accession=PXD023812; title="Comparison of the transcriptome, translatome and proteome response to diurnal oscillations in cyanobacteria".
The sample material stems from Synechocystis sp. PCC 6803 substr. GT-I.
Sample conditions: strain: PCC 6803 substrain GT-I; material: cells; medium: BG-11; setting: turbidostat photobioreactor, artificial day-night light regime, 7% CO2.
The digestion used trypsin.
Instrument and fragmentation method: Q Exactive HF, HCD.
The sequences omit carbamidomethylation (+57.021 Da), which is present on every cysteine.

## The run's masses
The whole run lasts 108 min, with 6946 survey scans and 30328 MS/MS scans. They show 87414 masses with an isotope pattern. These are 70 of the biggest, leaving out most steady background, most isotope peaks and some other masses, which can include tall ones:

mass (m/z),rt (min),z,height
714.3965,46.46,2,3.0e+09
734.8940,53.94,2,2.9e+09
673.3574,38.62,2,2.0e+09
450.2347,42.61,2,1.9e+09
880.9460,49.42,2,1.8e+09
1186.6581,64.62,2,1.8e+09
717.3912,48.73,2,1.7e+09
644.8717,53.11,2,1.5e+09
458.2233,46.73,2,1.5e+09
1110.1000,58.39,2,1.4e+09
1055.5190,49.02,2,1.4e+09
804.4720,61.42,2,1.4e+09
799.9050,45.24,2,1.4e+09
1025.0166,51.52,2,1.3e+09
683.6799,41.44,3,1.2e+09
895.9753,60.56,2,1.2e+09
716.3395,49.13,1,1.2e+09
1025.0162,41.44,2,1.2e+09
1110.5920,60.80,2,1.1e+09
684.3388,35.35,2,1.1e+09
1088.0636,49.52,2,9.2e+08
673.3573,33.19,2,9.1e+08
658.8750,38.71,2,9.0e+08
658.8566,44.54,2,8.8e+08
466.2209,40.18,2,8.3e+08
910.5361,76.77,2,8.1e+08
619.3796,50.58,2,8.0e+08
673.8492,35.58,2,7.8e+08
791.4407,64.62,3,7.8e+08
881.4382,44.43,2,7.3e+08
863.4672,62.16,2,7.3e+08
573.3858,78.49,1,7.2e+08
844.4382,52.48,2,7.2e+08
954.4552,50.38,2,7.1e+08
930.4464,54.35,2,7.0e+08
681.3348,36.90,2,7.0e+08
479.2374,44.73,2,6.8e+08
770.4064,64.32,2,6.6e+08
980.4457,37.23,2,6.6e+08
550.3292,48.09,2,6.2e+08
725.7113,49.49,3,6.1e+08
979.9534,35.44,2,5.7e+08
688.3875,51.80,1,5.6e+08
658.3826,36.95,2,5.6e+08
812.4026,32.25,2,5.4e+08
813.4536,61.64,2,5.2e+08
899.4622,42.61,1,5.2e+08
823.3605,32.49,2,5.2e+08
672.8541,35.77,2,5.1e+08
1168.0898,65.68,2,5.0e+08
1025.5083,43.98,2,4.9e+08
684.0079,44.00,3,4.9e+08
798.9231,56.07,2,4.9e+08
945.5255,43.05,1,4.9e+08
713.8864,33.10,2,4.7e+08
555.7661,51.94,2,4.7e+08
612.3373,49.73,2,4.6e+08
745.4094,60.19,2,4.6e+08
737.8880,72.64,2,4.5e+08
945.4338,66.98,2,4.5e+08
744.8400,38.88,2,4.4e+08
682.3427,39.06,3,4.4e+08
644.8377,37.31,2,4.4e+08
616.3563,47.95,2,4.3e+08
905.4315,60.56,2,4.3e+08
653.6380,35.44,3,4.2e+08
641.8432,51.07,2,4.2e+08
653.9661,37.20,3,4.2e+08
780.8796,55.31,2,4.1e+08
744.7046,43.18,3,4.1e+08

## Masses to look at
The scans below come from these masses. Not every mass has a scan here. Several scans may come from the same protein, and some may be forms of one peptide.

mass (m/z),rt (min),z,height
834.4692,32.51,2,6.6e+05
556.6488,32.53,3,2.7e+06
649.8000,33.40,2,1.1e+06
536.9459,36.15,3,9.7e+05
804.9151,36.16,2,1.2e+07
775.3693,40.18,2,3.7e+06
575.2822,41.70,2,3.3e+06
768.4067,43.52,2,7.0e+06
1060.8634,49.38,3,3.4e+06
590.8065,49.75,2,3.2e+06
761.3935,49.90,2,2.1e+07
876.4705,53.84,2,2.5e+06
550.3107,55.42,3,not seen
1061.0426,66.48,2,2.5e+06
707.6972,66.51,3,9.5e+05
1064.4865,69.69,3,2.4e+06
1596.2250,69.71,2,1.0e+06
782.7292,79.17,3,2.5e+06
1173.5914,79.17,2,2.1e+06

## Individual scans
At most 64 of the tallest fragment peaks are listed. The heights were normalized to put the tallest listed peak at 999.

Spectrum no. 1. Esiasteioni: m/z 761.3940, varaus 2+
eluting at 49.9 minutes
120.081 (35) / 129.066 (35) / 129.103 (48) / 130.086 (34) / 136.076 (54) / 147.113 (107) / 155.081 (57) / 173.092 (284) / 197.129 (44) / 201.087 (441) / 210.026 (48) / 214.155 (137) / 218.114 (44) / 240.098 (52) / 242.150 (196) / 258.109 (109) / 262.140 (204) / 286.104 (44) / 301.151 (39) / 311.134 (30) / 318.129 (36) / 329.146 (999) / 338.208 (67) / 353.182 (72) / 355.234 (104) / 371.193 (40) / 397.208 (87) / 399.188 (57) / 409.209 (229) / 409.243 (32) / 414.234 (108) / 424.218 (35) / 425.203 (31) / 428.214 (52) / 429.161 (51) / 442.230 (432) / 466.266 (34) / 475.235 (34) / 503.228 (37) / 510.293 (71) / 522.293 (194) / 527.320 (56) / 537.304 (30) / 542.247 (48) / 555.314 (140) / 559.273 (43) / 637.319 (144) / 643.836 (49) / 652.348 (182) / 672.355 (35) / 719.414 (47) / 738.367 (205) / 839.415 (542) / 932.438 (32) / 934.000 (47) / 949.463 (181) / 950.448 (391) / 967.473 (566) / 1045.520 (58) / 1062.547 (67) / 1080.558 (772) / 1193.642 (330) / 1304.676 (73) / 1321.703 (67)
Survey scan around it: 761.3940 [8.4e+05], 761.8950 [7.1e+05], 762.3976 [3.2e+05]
Rank 1: AEQLLQTTDLFDK (prob. 0.99)
Peak identities: 147.11 -> y1; 262.14 -> y2; 409.21 -> y3; 522.29 -> y4; 637.32 -> y5; 738.37 -> y6; 839.42 -> y7; 967.47 -> y8; 1080.56 -> y9; 1193.64 -> y10; 1321.70 -> y11; 201.09 -> b2; 329.15 -> b3; 442.23 -> b4; 555.31 -> b5; 129.10 -> y1-H2O; 130.09 -> y1-NH3; 949.46 -> y8-H2O; 950.45 -> y8-NH3; 475.24 -> y8-H2O++; 1062.55 -> y9-H2O; 1304.68 -> y11-NH3; 652.35 -> y11-H2O++; 311.13 -> b3-H2O; 424.22 -> b4-H2O; 425.20 -> b4-NH3; 537.30 -> b5-H2O; 173.09 -> a2; 301.15 -> a3; 414.23 -> a4; 527.32 -> a5; 214.16 -> int(QL-CO); 240.10 -> int(EQ-H2O); 242.15 -> int(QL); 258.11 -> int(EQ); 318.13 -> int(TTD); 353.18 -> int(EQL-H2O); 355.23 -> int(QLL); 371.19 -> int(EQL); 120.08 -> Imm-F

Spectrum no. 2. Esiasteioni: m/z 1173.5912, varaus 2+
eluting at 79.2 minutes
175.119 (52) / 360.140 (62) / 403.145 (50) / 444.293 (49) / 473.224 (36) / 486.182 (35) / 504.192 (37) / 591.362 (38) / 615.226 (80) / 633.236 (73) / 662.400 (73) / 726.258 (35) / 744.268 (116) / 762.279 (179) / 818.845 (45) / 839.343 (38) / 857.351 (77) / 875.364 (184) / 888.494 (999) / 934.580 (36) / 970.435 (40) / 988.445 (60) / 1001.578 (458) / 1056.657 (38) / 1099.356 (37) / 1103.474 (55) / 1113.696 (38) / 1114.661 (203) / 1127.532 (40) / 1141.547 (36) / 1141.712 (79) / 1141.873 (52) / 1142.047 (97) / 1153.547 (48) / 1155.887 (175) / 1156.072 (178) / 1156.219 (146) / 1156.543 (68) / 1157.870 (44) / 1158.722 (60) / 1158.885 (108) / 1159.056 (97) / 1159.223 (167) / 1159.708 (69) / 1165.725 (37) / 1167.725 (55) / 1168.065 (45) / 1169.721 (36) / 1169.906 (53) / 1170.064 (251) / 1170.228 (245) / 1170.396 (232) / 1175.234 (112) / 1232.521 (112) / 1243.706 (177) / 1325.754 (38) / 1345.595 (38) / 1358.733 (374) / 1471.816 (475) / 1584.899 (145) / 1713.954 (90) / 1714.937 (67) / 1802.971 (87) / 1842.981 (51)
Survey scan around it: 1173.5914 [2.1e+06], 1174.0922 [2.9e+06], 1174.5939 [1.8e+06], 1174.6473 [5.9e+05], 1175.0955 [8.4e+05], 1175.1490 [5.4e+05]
Rank 1: SDAETEEILDEILPEAFAVVR (prob. 0.99)
Peak identities: 175.12 -> y1; 444.29 -> y4; 591.36 -> y5; 662.40 -> y6; 888.49 -> y8; 1001.58 -> y9; 1114.66 -> y10; 1243.71 -> y11; 1358.73 -> y12; 1471.82 -> y13; 1584.90 -> y14; 1713.95 -> y15; 1842.98 -> y16; 403.15 -> b4; 504.19 -> b5; 633.24 -> b6; 762.28 -> b7; 875.36 -> b8; 988.45 -> b9; 1103.47 -> b10; 1232.52 -> b11; 1345.60 -> b12; 486.18 -> b5-H2O; 615.23 -> b6-H2O; 744.27 -> b7-H2O; 857.35 -> b8-H2O; 970.44 -> b9-H2O; 360.14 -> int(ETE); 473.22 -> int(TEEI)

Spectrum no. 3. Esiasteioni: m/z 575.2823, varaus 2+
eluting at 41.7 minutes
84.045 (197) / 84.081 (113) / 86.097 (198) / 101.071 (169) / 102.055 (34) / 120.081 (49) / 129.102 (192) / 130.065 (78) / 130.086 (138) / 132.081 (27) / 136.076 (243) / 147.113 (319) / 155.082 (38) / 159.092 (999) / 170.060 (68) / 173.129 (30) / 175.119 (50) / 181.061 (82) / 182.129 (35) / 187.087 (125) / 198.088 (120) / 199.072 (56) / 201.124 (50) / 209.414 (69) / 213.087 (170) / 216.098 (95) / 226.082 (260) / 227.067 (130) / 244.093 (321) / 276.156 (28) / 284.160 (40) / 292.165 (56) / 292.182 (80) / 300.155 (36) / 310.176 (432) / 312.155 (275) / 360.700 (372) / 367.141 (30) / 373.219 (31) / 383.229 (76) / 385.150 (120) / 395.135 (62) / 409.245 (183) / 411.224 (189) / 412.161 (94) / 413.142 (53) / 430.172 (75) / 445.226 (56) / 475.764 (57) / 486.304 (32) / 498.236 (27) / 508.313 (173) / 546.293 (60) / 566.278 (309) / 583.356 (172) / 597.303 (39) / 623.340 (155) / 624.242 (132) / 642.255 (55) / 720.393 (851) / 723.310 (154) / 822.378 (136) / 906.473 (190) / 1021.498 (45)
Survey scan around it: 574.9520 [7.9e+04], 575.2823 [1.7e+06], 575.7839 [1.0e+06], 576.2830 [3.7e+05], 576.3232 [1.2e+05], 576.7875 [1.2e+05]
Rank 1: QDWPDVVYK (prob. 0.99)
Peak identities: 147.11 -> y1; 310.18 -> y2; 409.25 -> y3; 508.31 -> y4; 623.34 -> y5; 720.39 -> y6; 360.70 -> y6++; 906.47 -> y7; 1021.50 -> y8; 244.09 -> b2; 430.17 -> b3; 642.26 -> b5; 129.10 -> y1-H2O; 130.09 -> y1-NH3; 292.17 -> y2-H2O; 445.23 -> y7-NH3++; 226.08 -> b2-H2O; 227.07 -> b2-NH3; 412.16 -> b3-H2O; 413.14 -> b3-NH3; 624.24 -> b5-H2O; 723.31 -> b6-H2O; 822.38 -> b7-H2O; 101.07 -> a1; 216.10 -> a2; 566.28 -> prec-H2O++; 213.09 -> int(PD); 312.16 -> int(PDV); 411.22 -> int(PDVV); 498.24 -> int(WPDV); 84.05 -> Imm-Q-NH3; 84.08 -> Imm-K-NH3; 136.08 -> Imm-Y; 159.09 -> Imm-W

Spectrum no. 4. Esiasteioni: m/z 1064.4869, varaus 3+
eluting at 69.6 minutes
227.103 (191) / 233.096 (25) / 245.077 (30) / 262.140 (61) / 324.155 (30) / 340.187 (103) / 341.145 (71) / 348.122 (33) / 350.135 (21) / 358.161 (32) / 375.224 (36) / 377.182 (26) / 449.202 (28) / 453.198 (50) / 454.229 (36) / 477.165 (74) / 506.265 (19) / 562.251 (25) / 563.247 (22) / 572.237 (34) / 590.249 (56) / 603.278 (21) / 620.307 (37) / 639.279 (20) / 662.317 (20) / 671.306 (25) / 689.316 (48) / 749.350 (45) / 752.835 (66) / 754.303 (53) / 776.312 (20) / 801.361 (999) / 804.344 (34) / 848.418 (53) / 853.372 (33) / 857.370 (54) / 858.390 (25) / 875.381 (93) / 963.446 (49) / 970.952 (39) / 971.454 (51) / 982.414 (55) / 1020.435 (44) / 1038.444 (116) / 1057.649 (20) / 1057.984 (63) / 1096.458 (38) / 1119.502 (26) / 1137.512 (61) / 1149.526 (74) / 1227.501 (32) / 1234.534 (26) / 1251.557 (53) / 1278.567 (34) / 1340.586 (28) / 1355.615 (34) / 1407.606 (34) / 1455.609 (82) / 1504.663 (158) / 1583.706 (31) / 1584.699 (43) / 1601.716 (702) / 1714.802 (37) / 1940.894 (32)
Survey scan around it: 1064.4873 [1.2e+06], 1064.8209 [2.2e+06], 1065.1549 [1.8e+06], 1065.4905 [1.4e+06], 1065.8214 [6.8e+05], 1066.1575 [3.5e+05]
Rank 1: TMDEIVDAYVNPELPPEEWDVENMLDK (prob. 0.99)
Peak identities: 262.14 -> y2; 375.22 -> y3; 506.27 -> y4; 620.31 -> y5; 749.35 -> y6; 848.42 -> y7; 963.45 -> y8; 1149.53 -> y9; 1278.57 -> y10; 1407.61 -> y11; 1504.66 -> y12; 752.84 -> y12++; 1601.72 -> y13; 801.36 -> y13++; 1714.80 -> y14; 1940.89 -> y16; 970.95 -> y16++; 233.10 -> b2; 348.12 -> b3; 477.17 -> b4; 590.25 -> b5; 689.32 -> b6; 804.34 -> b7; 875.38 -> b8; 1038.44 -> b9; 1137.51 -> b10; 1251.56 -> b11; 603.28 -> y5-NH3; 1583.71 -> y13-H2O; 1584.70 -> y13-NH3; 572.24 -> b5-H2O; 671.31 -> b6-H2O; 857.37 -> b8-H2O; 1020.44 -> b9-H2O; 1119.50 -> b10-H2O; 1234.53 -> b11-NH3; 562.25 -> a5; 227.10 -> int(PE); 245.08 -> int(DE); 324.16 -> int(PPE); 340.19 -> int(PEL); 341.15 -> int(NPE); 350.14 -> int(DAY); 358.16 -> int(DEI); 377.18 -> int(YVN); 449.20 -> int(VDAY); 453.20 -> int(PPEE); 454.23 -> int(NPEL); 639.28 -> int(PPEEW); 754.30 -> int(PPEEWD); 971.45 -> y16++ isotope

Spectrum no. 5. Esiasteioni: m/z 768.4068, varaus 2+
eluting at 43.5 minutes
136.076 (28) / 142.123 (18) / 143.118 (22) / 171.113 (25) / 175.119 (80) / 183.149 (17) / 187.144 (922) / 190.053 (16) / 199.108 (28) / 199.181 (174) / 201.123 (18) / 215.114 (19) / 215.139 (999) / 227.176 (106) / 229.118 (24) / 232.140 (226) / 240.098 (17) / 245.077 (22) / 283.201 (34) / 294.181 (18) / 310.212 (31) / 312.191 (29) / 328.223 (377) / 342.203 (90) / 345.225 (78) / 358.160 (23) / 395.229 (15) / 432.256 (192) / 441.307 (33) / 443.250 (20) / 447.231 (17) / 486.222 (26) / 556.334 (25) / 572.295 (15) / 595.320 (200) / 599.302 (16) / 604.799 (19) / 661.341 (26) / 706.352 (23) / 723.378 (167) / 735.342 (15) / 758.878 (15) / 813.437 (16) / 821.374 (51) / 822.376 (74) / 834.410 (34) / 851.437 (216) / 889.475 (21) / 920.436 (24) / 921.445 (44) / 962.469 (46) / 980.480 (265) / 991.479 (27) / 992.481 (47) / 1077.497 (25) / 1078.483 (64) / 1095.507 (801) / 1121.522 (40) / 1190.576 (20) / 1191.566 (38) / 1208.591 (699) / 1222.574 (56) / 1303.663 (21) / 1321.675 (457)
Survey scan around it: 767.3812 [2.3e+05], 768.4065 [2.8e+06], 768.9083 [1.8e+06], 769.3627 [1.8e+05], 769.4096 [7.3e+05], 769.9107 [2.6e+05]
Rank 1: TIILDEQQYSIGR (prob. 0.99)
Peak identities: 175.12 -> y1; 232.14 -> y2; 345.23 -> y3; 432.26 -> y4; 595.32 -> y5; 723.38 -> y6; 851.44 -> y7; 980.48 -> y8; 1095.51 -> y9; 1208.59 -> y10; 604.80 -> y10++; 1321.68 -> y11; 661.34 -> y11++; 215.14 -> b2; 328.22 -> b3; 441.31 -> b4; 556.33 -> b5; 813.44 -> b7; 215.11 -> y2-NH3; 706.35 -> y6-NH3; 834.41 -> y7-NH3; 962.47 -> y8-H2O; 1077.50 -> y9-H2O; 1078.48 -> y9-NH3; 1190.58 -> y10-H2O; 1303.66 -> y11-H2O; 310.21 -> b3-H2O; 187.14 -> a2; 143.12 -> int(IG-CO); 171.11 -> int(IG); 199.18 -> int(II-CO); 201.12 -> int(SI); 227.18 -> int(II); 229.12 -> int(LD); 245.08 -> int(DE); 342.20 -> int(ILD); 358.16 -> int(LDE); 486.22 -> int(LDEQ); 136.08 -> Imm-Y

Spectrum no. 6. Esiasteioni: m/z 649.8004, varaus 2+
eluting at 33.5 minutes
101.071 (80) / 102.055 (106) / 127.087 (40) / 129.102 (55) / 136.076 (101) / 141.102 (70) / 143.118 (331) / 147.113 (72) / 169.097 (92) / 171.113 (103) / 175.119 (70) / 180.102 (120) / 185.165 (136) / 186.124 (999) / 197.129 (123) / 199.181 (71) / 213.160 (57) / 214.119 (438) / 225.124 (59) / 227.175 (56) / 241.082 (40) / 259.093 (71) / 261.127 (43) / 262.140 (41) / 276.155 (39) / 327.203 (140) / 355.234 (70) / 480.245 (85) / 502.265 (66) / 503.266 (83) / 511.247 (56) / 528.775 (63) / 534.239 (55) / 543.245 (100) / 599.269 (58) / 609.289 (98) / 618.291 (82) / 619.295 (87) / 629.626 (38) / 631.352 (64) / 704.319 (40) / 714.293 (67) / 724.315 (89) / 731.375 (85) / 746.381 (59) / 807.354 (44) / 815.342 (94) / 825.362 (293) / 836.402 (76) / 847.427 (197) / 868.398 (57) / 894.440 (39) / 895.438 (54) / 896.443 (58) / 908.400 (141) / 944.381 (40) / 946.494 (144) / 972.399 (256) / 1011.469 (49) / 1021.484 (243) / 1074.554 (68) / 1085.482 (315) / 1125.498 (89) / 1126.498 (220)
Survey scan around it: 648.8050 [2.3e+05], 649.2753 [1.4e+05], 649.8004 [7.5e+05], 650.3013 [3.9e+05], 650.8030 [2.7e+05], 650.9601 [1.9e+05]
Rank 1: NVLM(ox)TDEGFEK (prob. 0.99)
Peak identities: 147.11 -> y1; 276.16 -> y2; 480.25 -> y4; 609.29 -> y5; 724.32 -> y6; 825.36 -> y7; 972.40 -> y8; 1085.48 -> y9; 543.25 -> y9++; 214.12 -> b2; 327.20 -> b3; 129.10 -> y1-H2O; 807.35 -> y7-H2O; 908.40 -> y8-CH4SO; 1021.48 -> y9-CH4SO; 511.25 -> y9-CH4SO++; 534.24 -> y9-H2O++; 186.12 -> a2; 185.17 -> int(VL-CO); 213.16 -> int(VL); 261.13 -> int(LM(ox)); 102.06 -> Imm-E

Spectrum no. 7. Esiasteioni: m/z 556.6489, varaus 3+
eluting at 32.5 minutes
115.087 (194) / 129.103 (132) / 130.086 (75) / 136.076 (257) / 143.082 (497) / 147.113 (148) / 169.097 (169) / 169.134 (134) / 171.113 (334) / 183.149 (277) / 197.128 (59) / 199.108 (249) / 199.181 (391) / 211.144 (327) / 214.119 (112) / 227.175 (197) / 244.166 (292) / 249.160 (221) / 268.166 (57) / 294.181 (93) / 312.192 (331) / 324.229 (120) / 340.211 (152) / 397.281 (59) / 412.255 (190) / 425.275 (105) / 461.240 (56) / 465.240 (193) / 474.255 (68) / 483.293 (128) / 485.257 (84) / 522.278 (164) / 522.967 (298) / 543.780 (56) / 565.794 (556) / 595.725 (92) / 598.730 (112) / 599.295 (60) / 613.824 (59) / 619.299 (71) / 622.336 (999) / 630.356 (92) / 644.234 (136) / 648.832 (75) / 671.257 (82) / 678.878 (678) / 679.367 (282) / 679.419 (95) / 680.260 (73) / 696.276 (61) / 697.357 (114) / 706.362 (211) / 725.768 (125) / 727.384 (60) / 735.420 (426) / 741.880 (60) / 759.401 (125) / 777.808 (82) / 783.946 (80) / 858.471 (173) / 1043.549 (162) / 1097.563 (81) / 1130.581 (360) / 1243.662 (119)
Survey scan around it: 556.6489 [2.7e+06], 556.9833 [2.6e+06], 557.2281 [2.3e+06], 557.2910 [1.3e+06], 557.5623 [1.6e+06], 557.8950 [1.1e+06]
Rank 1: TPLIISGQVERPTEK (prob. 0.99)
Peak identities: 147.11 -> y1; 474.26 -> y4; 630.36 -> y5; 759.40 -> y6; 858.47 -> y7; 1043.55 -> y9; 522.28 -> y9++; 1130.58 -> y10; 565.79 -> y10++; 1243.66 -> y11; 622.34 -> y11++; 678.88 -> y12++; 735.42 -> y13++; 783.95 -> y14++; 522.97 -> y14+++; 199.11 -> b2; 312.19 -> b3; 425.28 -> b4; 129.10 -> y1-H2O; 130.09 -> y1-NH3; 485.26 -> y8-NH3++; 613.82 -> y11-NH3++; 294.18 -> b3-H2O; 171.11 -> a2; 397.28 -> a4; 183.15 -> int(PL-CO); 199.18 -> int(LI-CO); 211.14 -> int(PL); 227.18 -> int(LI); 324.23 -> int(PLI)

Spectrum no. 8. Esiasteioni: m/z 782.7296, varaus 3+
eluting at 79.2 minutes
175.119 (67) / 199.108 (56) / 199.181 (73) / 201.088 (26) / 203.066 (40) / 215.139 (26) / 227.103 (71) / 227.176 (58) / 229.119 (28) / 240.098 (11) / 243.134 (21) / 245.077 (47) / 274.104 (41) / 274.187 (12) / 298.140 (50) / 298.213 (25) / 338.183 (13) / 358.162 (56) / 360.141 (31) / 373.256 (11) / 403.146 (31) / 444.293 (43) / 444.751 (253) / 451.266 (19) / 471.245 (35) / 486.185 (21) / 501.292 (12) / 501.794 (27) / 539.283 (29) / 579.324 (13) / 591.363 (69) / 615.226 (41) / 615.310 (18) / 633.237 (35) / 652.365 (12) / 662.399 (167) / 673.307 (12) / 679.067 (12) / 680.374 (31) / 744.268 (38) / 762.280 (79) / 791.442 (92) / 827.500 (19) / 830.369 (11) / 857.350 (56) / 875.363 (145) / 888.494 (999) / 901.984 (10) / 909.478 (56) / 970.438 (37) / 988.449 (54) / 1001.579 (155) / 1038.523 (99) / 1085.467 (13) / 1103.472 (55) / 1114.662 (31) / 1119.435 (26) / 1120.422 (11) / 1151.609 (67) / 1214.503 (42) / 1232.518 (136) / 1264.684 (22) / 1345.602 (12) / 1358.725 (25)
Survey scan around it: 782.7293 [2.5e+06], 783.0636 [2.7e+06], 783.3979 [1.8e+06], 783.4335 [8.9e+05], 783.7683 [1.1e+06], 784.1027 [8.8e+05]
The same neutral mass as scan 2, in a different charge state and at about the same time. Shared peaks include that scan's y1, y4, y5, y6, y8, y9, y10 and y12.
Rank 1: SDAETEEILDEILPEAFAVVR (prob. 0.99)
Peak identities: 175.12 -> y1; 274.19 -> y2; 373.26 -> y3; 444.29 -> y4; 591.36 -> y5; 662.40 -> y6; 791.44 -> y7; 888.49 -> y8; 444.75 -> y8++; 1001.58 -> y9; 501.29 -> y9++; 1114.66 -> y10; 1358.73 -> y12; 203.07 -> b2; 274.10 -> b3; 403.15 -> b4; 633.24 -> b6; 762.28 -> b7; 875.36 -> b8; 988.45 -> b9; 1103.47 -> b10; 1232.52 -> b11; 1345.60 -> b12; 486.19 -> b5-H2O; 615.23 -> b6-H2O; 744.27 -> b7-H2O; 857.35 -> b8-H2O; 970.44 -> b9-H2O; 1085.47 -> b10-H2O; 1214.50 -> b11-H2O; 199.11 -> int(PE-CO); 201.09 -> int(AE); 215.14 -> int(EI-CO); 227.10 -> int(PE); 229.12 -> int(LD); 243.13 -> int(EI); 245.08 -> int(DE); 298.14 -> int(PEA); 358.16 -> int(LDE); 360.14 -> int(ETE); 471.25 -> int(EILD); 615.31 -> int(PEAFAV)
Probably co-isolated: IIAFTPAIEQLIEQTTQLYR/3 at m/z 783.43, with 227.18 -> b2; 298.21 -> b3; 338.18 -> y2; 451.27 -> y3; 579.32 -> y4; 680.37 -> y5; 827.50 -> b8; 909.48 -> y7; 1038.52 -> y8; 1151.61 -> y9; 1264.68 -> y10

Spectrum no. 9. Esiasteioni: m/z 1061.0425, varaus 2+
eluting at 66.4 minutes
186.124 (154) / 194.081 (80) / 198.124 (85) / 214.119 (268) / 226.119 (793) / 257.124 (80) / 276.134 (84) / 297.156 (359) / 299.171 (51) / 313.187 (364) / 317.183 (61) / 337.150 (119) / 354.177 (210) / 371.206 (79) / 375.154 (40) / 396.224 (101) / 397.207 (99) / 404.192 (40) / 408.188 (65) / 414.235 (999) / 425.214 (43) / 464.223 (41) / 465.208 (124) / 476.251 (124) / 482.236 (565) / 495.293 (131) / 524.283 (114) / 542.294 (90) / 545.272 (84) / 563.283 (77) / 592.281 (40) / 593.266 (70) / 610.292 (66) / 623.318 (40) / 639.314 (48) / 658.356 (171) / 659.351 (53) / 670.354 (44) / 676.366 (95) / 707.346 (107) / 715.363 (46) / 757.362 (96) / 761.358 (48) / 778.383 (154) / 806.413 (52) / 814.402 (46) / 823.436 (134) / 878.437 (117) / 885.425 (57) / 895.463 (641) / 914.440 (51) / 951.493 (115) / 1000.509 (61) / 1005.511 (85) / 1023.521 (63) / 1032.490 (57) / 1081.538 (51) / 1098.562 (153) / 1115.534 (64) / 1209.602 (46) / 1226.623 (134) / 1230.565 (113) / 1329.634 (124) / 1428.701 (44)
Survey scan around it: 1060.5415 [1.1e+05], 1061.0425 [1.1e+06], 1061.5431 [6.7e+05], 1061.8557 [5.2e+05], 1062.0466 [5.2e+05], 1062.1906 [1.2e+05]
Rank 1: NVVYSLFQFQPQQQPQAV (prob. 0.99)
Peak identities: 317.18 -> y3; 414.24 -> y4; 542.29 -> y5; 670.35 -> y6; 895.46 -> y8; 1023.52 -> y9; 214.12 -> b2; 313.19 -> b3; 476.25 -> b4; 563.28 -> b5; 676.37 -> b6; 823.44 -> b7; 951.49 -> b8; 1098.56 -> b9; 1226.62 -> b10; 299.17 -> y3-H2O; 396.22 -> y4-H2O; 397.21 -> y4-NH3; 878.44 -> y8-NH3; 1428.70 -> y12-NH3; 545.27 -> b5-H2O; 658.36 -> b6-H2O; 806.41 -> b7-NH3; 1081.54 -> b9-NH3; 1209.60 -> b10-NH3; 186.12 -> a2; 198.12 -> int(QP-CO); 226.12 -> int(QP); 257.12 -> int(QQ); 276.13 -> int(FQ); 297.16 -> int(PQA); 354.18 -> int(QPQ); 404.19 -> int(QFQ); 425.21 -> int(QPQA); 482.24 -> int(QPQQ); 707.35 -> int(PQQQPQ)

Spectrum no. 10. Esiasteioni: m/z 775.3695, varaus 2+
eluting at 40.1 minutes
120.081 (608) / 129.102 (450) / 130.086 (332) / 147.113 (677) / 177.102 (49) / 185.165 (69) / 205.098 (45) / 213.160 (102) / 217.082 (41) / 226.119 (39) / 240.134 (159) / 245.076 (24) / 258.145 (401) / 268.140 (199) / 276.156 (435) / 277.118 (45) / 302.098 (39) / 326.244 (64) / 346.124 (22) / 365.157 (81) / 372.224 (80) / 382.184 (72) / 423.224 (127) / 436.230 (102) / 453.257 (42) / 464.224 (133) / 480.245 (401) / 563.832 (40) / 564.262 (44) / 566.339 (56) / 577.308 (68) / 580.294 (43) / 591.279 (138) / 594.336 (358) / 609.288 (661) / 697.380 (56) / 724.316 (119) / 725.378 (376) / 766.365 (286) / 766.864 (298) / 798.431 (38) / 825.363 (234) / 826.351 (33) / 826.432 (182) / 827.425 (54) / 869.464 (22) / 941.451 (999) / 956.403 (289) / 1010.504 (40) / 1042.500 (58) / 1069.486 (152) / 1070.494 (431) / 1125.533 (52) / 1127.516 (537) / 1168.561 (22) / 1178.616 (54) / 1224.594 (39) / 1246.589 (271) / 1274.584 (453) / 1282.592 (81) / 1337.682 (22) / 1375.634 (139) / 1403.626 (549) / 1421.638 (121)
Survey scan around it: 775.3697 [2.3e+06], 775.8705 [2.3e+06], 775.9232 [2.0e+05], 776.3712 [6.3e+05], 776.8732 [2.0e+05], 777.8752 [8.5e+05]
Against scan 6, the neutral mass is about 251.14 Da heavier. Shared peaks include that scan's y1, y2, y4, y5, y6 and y7.
Rank 1: (pyro)-QRNVLMTDEGFEK (prob. 0.99)
Peak identities: 147.11 -> y1; 276.16 -> y2; 423.22 -> y3; 480.25 -> y4; 609.29 -> y5; 724.32 -> y6; 825.36 -> y7; 956.40 -> y8; 1069.49 -> y9; 1168.56 -> y10; 1282.59 -> y11; 268.14 -> b2; 382.18 -> b3; 594.34 -> b5; 725.38 -> b6; 826.43 -> b7; 941.45 -> b8; 1070.49 -> b9; 1127.52 -> b10; 564.26 -> b10++; 1274.58 -> b11; 1403.63 -> b12; 129.10 -> y1-H2O; 130.09 -> y1-NH3; 258.15 -> y2-H2O; 591.28 -> y5-H2O; 365.16 -> b3-NH3; 464.22 -> b4-NH3; 577.31 -> b5-NH3; 566.34 -> a5; 697.38 -> a6; 798.43 -> a7; 1042.50 -> a9; 1246.59 -> a11; 1375.63 -> a12; 766.37 -> prec-H2O++; 177.10 -> int(GF-CO); 185.17 -> int(VL-CO); 205.10 -> int(GF); 213.16 -> int(VL); 217.08 -> int(TD); 245.08 -> int(DE); 277.12 -> int(FE); 302.10 -> int(DEG); 346.12 -> int(TDE); 120.08 -> Imm-F; 766.86 -> prec-H2O++ isotope

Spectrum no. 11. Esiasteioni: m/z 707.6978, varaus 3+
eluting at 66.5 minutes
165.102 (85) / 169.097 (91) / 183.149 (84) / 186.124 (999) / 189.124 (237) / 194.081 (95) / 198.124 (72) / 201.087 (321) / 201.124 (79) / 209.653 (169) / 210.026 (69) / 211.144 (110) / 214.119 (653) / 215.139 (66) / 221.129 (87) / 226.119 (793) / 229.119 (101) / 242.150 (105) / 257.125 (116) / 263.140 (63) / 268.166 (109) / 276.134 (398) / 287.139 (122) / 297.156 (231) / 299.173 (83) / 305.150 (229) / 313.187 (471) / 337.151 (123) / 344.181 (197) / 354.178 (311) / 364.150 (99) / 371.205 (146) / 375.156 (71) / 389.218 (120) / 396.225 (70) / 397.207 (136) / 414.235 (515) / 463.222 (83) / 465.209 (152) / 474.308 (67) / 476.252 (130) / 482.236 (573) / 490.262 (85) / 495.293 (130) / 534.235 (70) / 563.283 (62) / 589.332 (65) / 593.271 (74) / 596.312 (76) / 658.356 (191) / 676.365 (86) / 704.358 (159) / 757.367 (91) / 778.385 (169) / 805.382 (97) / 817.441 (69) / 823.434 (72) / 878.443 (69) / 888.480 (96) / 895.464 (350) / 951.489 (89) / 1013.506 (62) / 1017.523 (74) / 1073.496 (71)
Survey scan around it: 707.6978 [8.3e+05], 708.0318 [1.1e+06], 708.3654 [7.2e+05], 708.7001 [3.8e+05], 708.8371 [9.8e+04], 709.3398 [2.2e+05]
The same neutral mass as scan 9, in a different charge state and at about the same time. The peaks in common include scan 9's b3, b4, b5, b6, b7, b8, y4 and y8.
Rank 1: NVVYSLFQFQPQQQPQAV (prob. 0.99)
Peak identities: 189.12 -> y2; 414.24 -> y4; 895.46 -> y8; 214.12 -> b2; 313.19 -> b3; 476.25 -> b4; 563.28 -> b5; 676.37 -> b6; 823.43 -> b7; 951.49 -> b8; 299.17 -> y3-H2O; 396.23 -> y4-H2O; 397.21 -> y4-NH3; 878.44 -> y8-NH3; 658.36 -> b6-H2O; 186.12 -> a2; 297.16 -> int(PQA); 354.18 -> int(QPQ); 389.22 -> int(LFQ); 482.24 -> int(QPQQ)

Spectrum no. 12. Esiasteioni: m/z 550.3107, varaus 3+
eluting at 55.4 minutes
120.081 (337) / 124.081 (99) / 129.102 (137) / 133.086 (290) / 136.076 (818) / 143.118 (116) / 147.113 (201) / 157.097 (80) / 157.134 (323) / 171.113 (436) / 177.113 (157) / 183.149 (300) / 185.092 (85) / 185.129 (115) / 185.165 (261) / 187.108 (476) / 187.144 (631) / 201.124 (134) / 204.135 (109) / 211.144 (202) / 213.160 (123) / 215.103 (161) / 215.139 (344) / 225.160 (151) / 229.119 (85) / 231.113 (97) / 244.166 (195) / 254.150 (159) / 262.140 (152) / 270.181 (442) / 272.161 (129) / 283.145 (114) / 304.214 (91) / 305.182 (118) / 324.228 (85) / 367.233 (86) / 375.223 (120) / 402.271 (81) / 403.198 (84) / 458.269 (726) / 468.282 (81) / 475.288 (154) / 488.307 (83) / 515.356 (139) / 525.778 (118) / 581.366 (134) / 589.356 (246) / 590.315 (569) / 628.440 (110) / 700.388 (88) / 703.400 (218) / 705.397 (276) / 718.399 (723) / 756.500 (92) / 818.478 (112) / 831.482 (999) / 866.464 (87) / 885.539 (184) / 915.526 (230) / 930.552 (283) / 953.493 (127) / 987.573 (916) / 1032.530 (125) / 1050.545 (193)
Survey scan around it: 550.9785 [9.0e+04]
Rank 1: TLVATLPSYLN(deam)GLTGK (prob. 0.99)
Peak identities: 147.11 -> y1; 204.14 -> y2; 305.18 -> y3; 475.29 -> y5; 590.32 -> y6; 703.40 -> y7; 866.46 -> y8; 953.49 -> y9; 1050.55 -> y10; 525.78 -> y10++; 215.14 -> b2; 129.10 -> y1-H2O; 187.11 -> y2-NH3; 201.12 -> y4-NH3++; 1032.53 -> y10-H2O; 367.23 -> b4-H2O; 468.28 -> b5-H2O; 581.37 -> b6-H2O; 187.14 -> a2; 254.15 -> int(VAT-H2O); 272.16 -> int(VAT); 136.08 -> Imm-Y

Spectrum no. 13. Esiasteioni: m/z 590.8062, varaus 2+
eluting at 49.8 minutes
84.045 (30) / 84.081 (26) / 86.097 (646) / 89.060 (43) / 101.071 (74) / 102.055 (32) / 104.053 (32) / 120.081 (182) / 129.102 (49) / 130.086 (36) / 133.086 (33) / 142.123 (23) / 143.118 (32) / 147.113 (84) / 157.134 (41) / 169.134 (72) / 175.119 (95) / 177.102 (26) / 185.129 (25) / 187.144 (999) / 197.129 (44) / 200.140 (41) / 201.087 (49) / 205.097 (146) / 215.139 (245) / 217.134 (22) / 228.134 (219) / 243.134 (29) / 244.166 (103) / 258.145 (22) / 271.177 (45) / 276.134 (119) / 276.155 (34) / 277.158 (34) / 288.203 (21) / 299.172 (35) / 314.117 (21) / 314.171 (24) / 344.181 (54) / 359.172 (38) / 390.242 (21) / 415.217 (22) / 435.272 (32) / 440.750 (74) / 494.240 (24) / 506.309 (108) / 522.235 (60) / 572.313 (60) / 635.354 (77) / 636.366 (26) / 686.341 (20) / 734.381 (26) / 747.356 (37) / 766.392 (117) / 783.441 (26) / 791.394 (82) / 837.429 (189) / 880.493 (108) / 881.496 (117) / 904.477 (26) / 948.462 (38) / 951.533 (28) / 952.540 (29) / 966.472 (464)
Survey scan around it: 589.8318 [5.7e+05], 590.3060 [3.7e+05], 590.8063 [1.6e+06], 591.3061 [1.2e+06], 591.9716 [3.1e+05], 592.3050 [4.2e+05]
Rank 1: TIEAMEAFIR (prob. 0.99)
Peak identities: 175.12 -> y1; 288.20 -> y2; 435.27 -> y3; 506.31 -> y4; 635.35 -> y5; 766.39 -> y6; 837.43 -> y7; 966.47 -> y8; 215.14 -> b2; 344.18 -> b3; 415.22 -> b4; 271.18 -> y2-NH3; 948.46 -> y8-H2O; 197.13 -> b2-H2O; 187.14 -> a2; 201.09 -> int(EA); 243.13 -> int(IE); 314.17 -> int(IEA); 84.05 -> Imm-E-H2O; 86.10 -> Imm-L/I; 102.06 -> Imm-E; 104.05 -> Imm-M; 120.08 -> Imm-F

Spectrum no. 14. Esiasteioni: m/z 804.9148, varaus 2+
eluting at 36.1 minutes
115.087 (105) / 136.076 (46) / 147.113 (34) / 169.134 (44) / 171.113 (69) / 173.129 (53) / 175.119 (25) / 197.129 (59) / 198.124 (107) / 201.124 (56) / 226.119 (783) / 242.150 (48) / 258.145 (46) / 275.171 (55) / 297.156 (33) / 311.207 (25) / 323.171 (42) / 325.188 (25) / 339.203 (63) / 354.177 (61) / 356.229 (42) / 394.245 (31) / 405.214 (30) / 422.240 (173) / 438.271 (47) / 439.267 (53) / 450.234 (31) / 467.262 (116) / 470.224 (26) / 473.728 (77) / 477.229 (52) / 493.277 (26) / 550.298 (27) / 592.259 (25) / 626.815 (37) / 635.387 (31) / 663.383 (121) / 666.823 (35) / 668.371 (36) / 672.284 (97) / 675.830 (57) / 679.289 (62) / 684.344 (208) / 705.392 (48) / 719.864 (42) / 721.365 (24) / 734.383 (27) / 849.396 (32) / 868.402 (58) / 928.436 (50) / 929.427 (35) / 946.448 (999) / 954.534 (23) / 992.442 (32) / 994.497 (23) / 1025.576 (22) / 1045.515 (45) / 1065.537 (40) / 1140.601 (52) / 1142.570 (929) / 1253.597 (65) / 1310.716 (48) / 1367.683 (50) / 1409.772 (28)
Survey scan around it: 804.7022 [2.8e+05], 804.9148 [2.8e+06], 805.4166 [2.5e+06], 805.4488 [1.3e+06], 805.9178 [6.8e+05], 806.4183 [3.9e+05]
Rank 1: IGAPQPVPGLSDSDQK (prob. 0.99)
Peak identities: 147.11 -> y1; 275.17 -> y2; 477.23 -> y4; 592.26 -> y5; 679.29 -> y6; 849.40 -> y8; 946.45 -> y9; 473.73 -> y9++; 1045.52 -> y10; 1142.57 -> y11; 1367.68 -> y13; 684.34 -> y13++; 719.86 -> y14++; 171.11 -> b2; 242.15 -> b3; 339.20 -> b4; 467.26 -> b5; 663.38 -> b7; 258.15 -> y2-NH3; 928.44 -> y9-H2O; 929.43 -> y9-NH3; 1253.60 -> y12-NH3; 626.82 -> y12-H2O++; 675.83 -> y13-NH3++; 450.23 -> b5-NH3; 311.21 -> a4; 439.27 -> a5; 635.39 -> a7; 169.13 -> int(PV-CO); 173.13 -> int(LS-CO); 197.13 -> int(PV); 198.12 -> int(PQ-CO); 201.12 -> int(LS); 226.12 -> int(PQ); 297.16 -> int(APQ); 323.17 -> int(PQP); 325.19 -> int(QPV); 354.18 -> int(GAPQ); 422.24 -> int(PQPV); 470.22 -> int(PGLSD)

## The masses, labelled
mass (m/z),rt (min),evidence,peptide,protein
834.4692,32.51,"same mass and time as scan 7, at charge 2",TPLIISGQVERPTEK,secA
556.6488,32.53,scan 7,TPLIISGQVERPTEK,secA
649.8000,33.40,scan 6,NVLM(ox)TDEGFEK,secA
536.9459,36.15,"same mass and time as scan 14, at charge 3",IGAPQPVPGLSDSDQK,Slr1104 protein (P72748)
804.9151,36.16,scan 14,IGAPQPVPGLSDSDQK,Slr1104 protein (P72748)
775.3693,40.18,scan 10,(pyro)-QRNVLMTDEGFEK,secA
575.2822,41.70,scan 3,QDWPDVVYK,secA
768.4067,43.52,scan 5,TIILDEQQYSIGR,Slr1104 protein (P72748)
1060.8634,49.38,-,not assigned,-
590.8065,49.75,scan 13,TIEAMEAFIR,Slr1104 protein (P72748)
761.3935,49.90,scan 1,AEQLLQTTDLFDK,secA
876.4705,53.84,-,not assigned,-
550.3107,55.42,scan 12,TLVATLPSYLN(deam)GLTGK,secA
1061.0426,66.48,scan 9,NVVYSLFQFQPQQQPQAV,secA
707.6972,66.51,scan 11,NVVYSLFQFQPQQQPQAV,secA
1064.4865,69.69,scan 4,TMDEIVDAYVNPELPPEEWDVENMLDK,secA
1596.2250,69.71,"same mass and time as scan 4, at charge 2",TMDEIVDAYVNPELPPEEWDVENMLDK,secA
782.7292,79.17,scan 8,SDAETEEILDEILPEAFAVVR,secA
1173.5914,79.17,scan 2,SDAETEEILDEILPEAFAVVR,secA

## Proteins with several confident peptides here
- Scans 1, 2, 3, 4, 6, 7, 8, 9, 10, 11 and 12: 9 peptides of Protein translocase subunit SecA (secA, Q55709). These scans cover residues 55-75, 112-127, 224-238, 261-286, 405-413, 776-802 and 915-932 of its 932 residues.
- Scans 5, 13 and 14: 3 peptides of Slr1104 protein (slr1104, P72748). These scans cover residues 16-28, 336-351 and 383-392 of its 613 residues.